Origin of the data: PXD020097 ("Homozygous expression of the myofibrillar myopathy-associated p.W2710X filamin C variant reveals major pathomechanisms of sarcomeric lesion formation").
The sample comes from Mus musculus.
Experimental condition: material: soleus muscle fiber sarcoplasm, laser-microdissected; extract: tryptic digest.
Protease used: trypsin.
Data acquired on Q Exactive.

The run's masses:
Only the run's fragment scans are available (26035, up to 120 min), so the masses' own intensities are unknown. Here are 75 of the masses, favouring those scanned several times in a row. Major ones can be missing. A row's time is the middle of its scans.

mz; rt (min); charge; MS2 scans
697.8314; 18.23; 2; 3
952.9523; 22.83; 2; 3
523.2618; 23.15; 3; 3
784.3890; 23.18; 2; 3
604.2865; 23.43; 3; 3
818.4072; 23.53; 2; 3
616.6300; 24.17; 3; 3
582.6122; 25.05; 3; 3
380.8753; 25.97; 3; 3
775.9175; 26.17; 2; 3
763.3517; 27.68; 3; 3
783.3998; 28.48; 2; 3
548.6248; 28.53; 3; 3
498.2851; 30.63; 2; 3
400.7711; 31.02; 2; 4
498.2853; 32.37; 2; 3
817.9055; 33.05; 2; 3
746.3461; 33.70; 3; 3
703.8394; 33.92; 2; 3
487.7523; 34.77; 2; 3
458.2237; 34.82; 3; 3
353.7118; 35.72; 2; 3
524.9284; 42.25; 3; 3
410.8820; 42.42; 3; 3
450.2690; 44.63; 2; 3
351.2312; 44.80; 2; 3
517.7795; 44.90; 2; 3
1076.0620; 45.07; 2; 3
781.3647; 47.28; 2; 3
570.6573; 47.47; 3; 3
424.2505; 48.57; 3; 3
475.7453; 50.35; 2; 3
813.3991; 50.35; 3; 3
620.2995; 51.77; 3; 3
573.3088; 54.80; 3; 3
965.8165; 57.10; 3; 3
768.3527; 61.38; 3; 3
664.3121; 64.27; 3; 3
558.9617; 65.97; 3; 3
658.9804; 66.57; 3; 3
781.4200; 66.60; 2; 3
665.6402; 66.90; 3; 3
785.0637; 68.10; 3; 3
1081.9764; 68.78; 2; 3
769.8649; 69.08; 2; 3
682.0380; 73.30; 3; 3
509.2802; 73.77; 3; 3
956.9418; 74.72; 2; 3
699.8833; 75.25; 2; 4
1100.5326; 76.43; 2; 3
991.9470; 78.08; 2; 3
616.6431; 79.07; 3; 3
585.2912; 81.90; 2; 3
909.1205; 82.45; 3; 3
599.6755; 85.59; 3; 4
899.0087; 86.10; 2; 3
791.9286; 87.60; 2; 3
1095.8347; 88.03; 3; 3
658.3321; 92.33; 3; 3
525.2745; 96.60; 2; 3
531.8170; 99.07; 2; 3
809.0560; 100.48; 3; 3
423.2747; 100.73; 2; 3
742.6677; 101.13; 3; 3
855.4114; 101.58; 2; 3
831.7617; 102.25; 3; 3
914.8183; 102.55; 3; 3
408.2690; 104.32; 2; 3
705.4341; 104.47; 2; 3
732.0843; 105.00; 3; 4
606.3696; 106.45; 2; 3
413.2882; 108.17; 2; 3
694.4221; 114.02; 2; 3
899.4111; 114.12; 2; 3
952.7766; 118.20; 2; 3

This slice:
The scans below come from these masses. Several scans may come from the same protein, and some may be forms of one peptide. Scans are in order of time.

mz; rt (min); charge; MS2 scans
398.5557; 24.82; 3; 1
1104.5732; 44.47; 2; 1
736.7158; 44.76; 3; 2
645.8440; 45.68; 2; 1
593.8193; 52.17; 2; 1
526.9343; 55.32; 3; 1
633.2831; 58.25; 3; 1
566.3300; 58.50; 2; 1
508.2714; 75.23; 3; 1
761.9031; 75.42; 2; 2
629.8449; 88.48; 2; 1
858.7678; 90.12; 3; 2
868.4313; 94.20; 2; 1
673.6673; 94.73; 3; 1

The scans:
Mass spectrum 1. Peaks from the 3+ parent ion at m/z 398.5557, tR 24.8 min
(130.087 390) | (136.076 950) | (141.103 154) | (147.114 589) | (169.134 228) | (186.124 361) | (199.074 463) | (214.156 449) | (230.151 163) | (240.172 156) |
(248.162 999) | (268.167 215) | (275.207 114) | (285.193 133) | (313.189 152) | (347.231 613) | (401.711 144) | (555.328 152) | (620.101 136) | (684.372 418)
Rank 1: (cam)-VKVGNEYVTK - weak / VK(cam)VGNEYVTK - very weak
The fragments leave the site open.
Peak annotations (first sequence): {"130.087": "y1-NH3", "136.076": "immonium Y", "147.114": "y1", "230.151": "y2-H2O", "248.162": "y2", "268.167": "b2-NH3", "285.193": "b2", "347.231": "y3", "555.328": "b5", "684.372": "b6"}

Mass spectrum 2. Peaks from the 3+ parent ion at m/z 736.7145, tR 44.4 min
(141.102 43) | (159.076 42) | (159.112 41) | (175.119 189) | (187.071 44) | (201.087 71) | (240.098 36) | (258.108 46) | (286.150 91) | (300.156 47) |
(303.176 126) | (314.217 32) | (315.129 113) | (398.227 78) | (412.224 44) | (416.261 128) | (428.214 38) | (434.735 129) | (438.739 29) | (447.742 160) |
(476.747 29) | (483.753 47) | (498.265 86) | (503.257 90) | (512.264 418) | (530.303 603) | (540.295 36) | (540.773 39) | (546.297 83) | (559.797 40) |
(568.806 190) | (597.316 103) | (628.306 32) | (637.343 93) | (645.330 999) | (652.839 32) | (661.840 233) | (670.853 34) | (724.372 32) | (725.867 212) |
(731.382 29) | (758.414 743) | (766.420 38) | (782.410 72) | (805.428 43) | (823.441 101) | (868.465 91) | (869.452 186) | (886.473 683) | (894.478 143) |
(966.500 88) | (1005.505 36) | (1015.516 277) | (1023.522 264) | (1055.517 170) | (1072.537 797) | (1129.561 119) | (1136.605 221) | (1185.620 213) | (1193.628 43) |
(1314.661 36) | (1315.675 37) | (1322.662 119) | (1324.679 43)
Rank 1: (cam)-KKHADSVAELGEQIDNLQR - moderate
Peak annotations: {"159.076": "int AD-CO", "175.119": "y1", "187.071": "int AD", "201.087": "int AE", "240.098": "int EQ-H2O", "258.108": "int EQ", "286.150": "y2-NH3", "300.156": "int VAE", "303.176": "y2", "314.217": "b2", "315.129": "int GEQ", "412.224": "b7^2+", "416.261": "y3", "428.214": "int LGEQ", "434.735": "y7-H2O^2+", "438.739": "b8-H2O^2+", "447.742": "b8^2+", "503.257": "b9-H2O^2+", "512.264": "b9^2+", "530.303": "y4", "559.797": "b10-H2O^2+", "568.806": "b10^2+", "597.316": "b11^2+", "628.306": "y5-NH3", "637.343": "b5", "645.330": "y5", "652.839": "b12-H2O^2+", "661.840": "b12^2+", "724.372": "b6", "725.867": "b13^2+", "758.414": "y6", "782.410": "b14^2+", "805.428": "b7-H2O", "823.441": "b7", "868.465": "y7-H2O", "869.452": "y7-NH3", "886.473": "y7", "894.478": "b8", "1005.505": "b9-H2O", "1015.516": "y8", "1023.522": "b9", "1055.517": "y9-NH3", "1072.537": "y9", "1136.605": "b10", "1185.620": "y10", "1193.628": "b11", "1314.661": "y11", "1315.675": "y11 isotope", "1322.662": "b12"}

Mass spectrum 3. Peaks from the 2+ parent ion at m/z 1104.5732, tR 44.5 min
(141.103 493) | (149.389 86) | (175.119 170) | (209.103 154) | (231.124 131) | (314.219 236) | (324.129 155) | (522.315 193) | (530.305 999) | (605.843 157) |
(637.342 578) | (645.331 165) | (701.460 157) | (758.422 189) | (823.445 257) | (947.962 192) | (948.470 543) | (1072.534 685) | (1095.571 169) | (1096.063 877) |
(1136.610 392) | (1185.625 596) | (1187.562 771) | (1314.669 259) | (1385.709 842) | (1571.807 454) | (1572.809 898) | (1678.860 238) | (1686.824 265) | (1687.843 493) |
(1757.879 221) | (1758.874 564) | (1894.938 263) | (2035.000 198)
Rank 1: (cam)-KKHADSVAELGEQIDNLQR - moderate
Peak annotations: {"175.119": "y1", "209.103": "int HA", "314.219": "b2", "324.129": "int HAD", "522.315": "b4", "530.305": "y4", "637.342": "b5", "645.331": "y5", "758.422": "y6", "823.445": "b7", "947.962": "y17^2+", "1072.534": "y9", "1095.571": "precursor-H2O^2+", "1096.063": "precursor-NH3^2+", "1136.610": "b10", "1185.625": "y10", "1314.669": "y11", "1385.709": "y12", "1571.807": "y14", "1678.860": "b15", "1686.824": "y15", "1757.879": "y16", "1894.938": "y17"}

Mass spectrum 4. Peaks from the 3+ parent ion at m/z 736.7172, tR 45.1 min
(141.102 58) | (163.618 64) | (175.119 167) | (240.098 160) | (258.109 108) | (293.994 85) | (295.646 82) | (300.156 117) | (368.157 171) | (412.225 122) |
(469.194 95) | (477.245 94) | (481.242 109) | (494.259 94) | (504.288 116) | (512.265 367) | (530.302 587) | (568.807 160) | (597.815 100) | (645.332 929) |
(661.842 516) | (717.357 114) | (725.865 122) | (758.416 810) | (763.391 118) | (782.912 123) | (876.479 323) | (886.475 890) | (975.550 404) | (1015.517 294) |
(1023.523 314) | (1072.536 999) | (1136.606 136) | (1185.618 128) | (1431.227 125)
Rank 1: (carb)-KKHADTVAELGEQIDNLQR - strong
Peak annotations: {"175.119": "y1", "240.098": "int EQ-H2O", "258.109": "int EQ", "300.156": "int VAE", "412.225": "b7^2+", "512.265": "b9^2+", "530.302": "y4", "568.807": "b10^2+", "645.332": "y5", "661.842": "b12^2+", "717.357": "b13-NH3^2+", "725.865": "b13^2+", "758.416": "y6", "886.475": "y7", "1015.517": "y8", "1023.523": "b9", "1072.536": "y9", "1136.606": "b10", "1185.618": "y10"}

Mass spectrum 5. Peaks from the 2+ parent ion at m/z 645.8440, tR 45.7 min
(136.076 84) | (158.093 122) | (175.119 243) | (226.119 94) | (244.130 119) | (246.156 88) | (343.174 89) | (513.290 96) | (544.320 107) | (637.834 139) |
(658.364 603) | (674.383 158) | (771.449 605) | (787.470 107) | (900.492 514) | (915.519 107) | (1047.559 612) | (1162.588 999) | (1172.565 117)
Rank 1: KDFELNALNAR - very strong
Peak annotations: {"158.093": "y1-NH3", "175.119": "y1", "226.119": "b2-H2O", "244.130": "b2", "246.156": "y2", "343.174": "y3-NH3", "544.320": "y5", "658.364": "y6", "771.449": "y7", "900.492": "y8", "1047.559": "y9", "1162.588": "y10"}

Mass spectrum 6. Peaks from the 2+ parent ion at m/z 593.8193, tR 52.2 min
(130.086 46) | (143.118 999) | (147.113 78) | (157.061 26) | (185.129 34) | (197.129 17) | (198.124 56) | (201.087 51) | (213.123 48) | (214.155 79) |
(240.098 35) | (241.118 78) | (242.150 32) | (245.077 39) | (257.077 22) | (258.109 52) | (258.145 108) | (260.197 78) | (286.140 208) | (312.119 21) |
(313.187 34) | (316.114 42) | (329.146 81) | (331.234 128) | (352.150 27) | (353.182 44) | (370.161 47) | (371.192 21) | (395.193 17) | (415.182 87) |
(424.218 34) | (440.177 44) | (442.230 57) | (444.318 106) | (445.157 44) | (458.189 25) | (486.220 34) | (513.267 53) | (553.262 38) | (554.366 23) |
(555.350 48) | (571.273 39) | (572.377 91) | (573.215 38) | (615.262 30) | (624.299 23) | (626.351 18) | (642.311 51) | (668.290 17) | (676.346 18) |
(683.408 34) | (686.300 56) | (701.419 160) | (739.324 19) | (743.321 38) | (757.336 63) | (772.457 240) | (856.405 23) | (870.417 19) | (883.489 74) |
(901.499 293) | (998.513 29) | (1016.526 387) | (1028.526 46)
Rank 1: (cam)-LDEAEQLALK - weak / (cam)-LDEAEQIALK - weak
These differ only by I and L, which have the same mass.
Peak annotations (first sequence): {"130.086": "y1-NH3", "143.118": "a1", "147.113": "y1", "185.129": "int LA", "201.087": "int EA", "214.155": "int QL-CO", "240.098": "int EQ-H2O", "242.150": "int QL", "245.077": "int DE", "258.109": "int EQ", "258.145": "a2", "260.197": "y2", "286.140": "b2", "313.187": "int QLA", "316.114": "int DEA", "329.146": "int AEQ", "331.234": "y3", "353.182": "int EQL-H2O", "371.192": "int EQL", "415.182": "b3", "442.230": "int AEQL", "444.318": "y4", "445.157": "int DEAE", "458.189": "int EAEQ", "486.220": "b4", "555.350": "y5-NH3", "572.377": "y5", "615.262": "b5", "683.408": "y6-H2O", "701.419": "y6", "743.321": "b6", "772.457": "y7", "856.405": "b7", "883.489": "y8-H2O", "901.499": "y8", "998.513": "y9-H2O", "1016.526": "y9"}

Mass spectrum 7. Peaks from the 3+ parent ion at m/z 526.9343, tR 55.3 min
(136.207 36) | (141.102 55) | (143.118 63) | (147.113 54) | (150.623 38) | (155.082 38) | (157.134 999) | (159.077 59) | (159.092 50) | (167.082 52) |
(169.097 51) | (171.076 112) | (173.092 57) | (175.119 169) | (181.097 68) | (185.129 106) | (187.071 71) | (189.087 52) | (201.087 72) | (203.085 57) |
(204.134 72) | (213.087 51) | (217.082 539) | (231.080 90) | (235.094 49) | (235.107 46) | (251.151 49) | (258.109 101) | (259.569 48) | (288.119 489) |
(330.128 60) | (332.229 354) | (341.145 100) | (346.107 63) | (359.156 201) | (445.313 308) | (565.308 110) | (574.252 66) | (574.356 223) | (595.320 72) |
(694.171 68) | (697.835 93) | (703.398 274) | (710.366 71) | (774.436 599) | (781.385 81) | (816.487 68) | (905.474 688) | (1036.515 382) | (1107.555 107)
Rank 1: AITDAAMMAEELK(cam)K - weak / AITDAAMMAEELKK(cam) - very weak
The fragments leave the site open.
Peak annotations (first sequence): {"147.113": "y1", "157.134": "a2", "159.077": "int DA-CO", "173.092": "int AE-CO", "185.129": "b2", "187.071": "int DA", "189.087": "int TD-CO", "201.087": "int AE", "203.085": "int AM", "217.082": "int TD", "258.109": "int DAA", "288.119": "int TDA", "330.128": "int AEE", "332.229": "y2", "359.156": "int TDAA", "445.313": "y3", "574.356": "y4", "697.835": "y12^2+", "703.398": "y5", "774.436": "y6", "905.474": "y7", "1036.515": "y8", "1107.555": "y9"}

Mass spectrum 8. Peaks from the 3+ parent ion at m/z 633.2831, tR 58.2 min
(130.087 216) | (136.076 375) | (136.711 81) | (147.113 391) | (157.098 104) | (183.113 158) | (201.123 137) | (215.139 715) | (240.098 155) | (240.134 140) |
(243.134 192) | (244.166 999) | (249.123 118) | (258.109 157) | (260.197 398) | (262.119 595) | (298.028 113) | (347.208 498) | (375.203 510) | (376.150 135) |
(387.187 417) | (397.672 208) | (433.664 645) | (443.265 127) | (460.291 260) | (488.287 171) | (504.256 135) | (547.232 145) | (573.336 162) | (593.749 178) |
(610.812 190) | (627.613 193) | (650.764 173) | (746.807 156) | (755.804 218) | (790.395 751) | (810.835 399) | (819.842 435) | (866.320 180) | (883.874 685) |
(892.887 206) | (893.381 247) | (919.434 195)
Rank 1: LEQQVDDLEGSLEQEK with a calcium ion in place of two protons (+37.947 Da) (unlocalised) - weak
Peak annotations: {"130.087": "y1-NH3", "147.113": "y1", "215.139": "a2", "243.134": "b2", "387.187": "y3-NH3", "627.613": "precursor-NH3^3+", "650.764": "y11^2+", "790.395": "y7", "819.842": "y14-NH3^2+", "866.320": "b7", "883.874": "y15-H2O^2+", "919.434": "y8"}

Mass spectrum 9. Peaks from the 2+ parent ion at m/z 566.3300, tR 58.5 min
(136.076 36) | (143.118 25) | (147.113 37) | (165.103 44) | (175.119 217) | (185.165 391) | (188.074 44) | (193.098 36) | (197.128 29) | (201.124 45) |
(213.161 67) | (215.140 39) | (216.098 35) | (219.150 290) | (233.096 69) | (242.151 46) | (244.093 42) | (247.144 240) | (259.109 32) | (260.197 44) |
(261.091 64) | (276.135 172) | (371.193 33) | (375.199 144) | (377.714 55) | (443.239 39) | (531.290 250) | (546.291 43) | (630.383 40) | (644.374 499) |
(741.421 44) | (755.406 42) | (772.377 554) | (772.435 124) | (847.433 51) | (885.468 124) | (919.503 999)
Rank 1: VIFQLK(fo)AER - strong
Peak annotations: {"175.119": "y1", "185.165": "a2", "213.161": "b2", "242.151": "int QL", "276.135": "int FQ", "375.199": "y3", "377.714": "y6-H2O^2+", "531.290": "y4", "644.374": "y5", "755.406": "y6-NH3", "772.435": "y6", "919.503": "y7"}

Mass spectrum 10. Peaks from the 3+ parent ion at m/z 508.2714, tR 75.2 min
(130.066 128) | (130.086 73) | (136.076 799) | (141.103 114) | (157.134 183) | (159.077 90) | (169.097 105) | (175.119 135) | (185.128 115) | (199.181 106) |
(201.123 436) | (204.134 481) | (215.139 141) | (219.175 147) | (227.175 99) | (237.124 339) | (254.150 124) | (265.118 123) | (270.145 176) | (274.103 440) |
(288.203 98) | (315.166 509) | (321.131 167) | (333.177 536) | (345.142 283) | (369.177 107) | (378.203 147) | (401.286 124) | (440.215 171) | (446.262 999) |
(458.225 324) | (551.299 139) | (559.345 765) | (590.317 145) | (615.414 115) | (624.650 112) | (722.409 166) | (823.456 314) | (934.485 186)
Rank 1: LASADIETYLLEK(cam) - weak / LASADIETYLLE(cam)K - very weak
The fragments leave the site open.
Peak annotations (first sequence): {"136.076": "immonium Y", "157.134": "a2", "159.077": "int AS", "185.128": "b2", "199.181": "int LL-CO", "204.134": "y1", "227.175": "int LL", "237.124": "int TY-CO", "254.150": "b3-H2O", "265.118": "int TY", "274.103": "int SAD", "315.166": "y2-H2O", "333.177": "y2", "345.142": "int ASAD", "378.203": "int TYL", "440.215": "b5-H2O", "446.262": "y3", "458.225": "b5", "559.345": "y4", "722.409": "y5", "823.456": "y6", "934.485": "y7-H2O"}

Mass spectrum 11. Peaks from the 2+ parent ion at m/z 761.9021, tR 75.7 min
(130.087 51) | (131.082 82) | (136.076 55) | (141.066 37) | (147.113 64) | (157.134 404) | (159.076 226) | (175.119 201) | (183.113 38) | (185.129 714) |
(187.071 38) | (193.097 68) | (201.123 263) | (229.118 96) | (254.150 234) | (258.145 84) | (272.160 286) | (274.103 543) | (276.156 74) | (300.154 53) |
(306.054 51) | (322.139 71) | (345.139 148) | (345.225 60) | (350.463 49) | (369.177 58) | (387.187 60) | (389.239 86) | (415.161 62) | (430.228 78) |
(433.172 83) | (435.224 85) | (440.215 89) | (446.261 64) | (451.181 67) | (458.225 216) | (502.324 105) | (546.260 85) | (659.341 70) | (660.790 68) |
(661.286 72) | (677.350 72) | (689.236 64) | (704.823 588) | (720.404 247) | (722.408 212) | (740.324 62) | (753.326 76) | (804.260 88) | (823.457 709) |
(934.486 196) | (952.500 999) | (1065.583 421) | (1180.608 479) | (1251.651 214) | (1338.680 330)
Rank 1: unassigned

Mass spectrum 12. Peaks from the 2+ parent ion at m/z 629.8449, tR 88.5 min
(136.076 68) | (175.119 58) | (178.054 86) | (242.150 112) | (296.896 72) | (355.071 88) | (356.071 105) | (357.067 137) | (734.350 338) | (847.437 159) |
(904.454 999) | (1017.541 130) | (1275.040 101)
Rank 1: AGLLGLLE(cam)EMR - very weak / AGLLGLLEE(cam)MR - very weak / AGLLGLLEEM(cam)R - very weak
The fragments leave the site open.
Peak annotations (first sequence): {"175.119": "y1", "242.150": "b3", "734.350": "y5", "847.437": "y6", "904.454": "y7", "1017.541": "y8"}

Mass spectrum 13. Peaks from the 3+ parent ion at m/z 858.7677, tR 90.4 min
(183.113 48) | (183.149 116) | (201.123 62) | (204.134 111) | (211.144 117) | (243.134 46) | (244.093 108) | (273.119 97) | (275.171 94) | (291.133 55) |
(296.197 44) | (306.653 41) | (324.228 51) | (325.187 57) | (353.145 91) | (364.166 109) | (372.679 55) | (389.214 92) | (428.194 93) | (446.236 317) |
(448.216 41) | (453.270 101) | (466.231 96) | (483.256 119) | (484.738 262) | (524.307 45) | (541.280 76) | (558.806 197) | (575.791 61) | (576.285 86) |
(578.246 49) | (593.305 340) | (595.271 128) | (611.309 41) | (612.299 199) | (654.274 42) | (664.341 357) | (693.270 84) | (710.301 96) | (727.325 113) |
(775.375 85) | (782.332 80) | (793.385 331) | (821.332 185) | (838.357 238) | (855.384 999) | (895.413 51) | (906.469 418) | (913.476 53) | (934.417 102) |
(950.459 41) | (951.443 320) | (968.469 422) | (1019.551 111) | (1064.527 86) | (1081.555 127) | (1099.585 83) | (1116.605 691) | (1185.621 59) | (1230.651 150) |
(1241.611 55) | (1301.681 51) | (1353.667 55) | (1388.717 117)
Rank 1: unknown

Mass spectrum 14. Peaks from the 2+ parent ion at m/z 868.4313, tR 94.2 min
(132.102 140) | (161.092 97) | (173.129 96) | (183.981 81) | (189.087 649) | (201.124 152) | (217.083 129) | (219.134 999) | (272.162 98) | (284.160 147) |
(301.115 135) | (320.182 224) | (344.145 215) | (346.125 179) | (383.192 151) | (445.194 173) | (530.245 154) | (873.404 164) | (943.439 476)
Rank 1: no peptide assigned

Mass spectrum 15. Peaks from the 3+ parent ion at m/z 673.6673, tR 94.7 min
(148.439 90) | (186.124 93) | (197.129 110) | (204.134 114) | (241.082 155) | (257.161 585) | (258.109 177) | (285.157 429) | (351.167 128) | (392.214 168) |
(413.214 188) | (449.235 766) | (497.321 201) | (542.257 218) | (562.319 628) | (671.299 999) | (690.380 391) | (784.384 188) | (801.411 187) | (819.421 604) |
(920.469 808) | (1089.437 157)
Rank 1: (cam)-NLQEEISDLTEQLGSTGK - moderate
Peak annotations: {"186.124": "y2-H2O", "204.134": "y2", "257.161": "a2", "258.109": "int QE", "285.157": "b2", "392.214": "y4", "413.214": "b3", "449.235": "y5", "542.257": "b4", "562.319": "y6", "671.299": "b5", "690.380": "y7", "784.384": "b6", "801.411": "y8-H2O", "819.421": "y8", "920.469": "y9"}

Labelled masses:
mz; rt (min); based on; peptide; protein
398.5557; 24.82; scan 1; (cam)-VKVGNEYVTK (uncertain); Myh7 (or a close relative), if the peptide is right
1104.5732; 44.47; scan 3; (cam)-KKHADSVAELGEQIDNLQR (uncertain); Myh7 (or a close relative), if the peptide is right
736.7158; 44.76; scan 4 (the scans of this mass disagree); (carb)-KKHADTVAELGEQIDNLQR; a variant or close relative of Myh7
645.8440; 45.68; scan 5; KDFELNALNAR; Myh7
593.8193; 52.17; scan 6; (cam)-LDEAEQLALK (I or L uncertain); Myh7 (or a close relative)
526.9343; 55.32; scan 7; AITDAAMMAEELK(cam)K (only a guess); Myh7 (or a close relative), if the peptide is right
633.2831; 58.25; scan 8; LEQQVDDLEGSLEQEK plus a calcium ion in place of two protons (+37.947 Da), site not determined (only a guess); Myh7 (or a close relative), if the peptide is right
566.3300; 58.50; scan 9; VIFQLK(fo)AER; Myh7 (or a close relative)
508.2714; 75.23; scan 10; LASADIETYLLEK(cam) (only a guess); Myh7 (or a close relative), if the peptide is right
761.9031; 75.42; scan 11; unknown; -
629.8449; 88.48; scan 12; AGLLGLLE(cam)EMR (only a guess); Myh7 (or a close relative), if the peptide is right
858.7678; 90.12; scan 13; unknown; -
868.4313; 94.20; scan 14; unknown; -
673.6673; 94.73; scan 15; (cam)-NLQEEISDLTEQLGSTGK (uncertain); Myh7, if the peptide is right

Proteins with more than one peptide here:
- Scans 4, 5, 6 and 9: 4 peptides of Myosin-7 (Myh7, Q91Z83) or of its close relatives. Scans 1, 2, 3, 7, 8, 10, 12 and 15 may belong here too.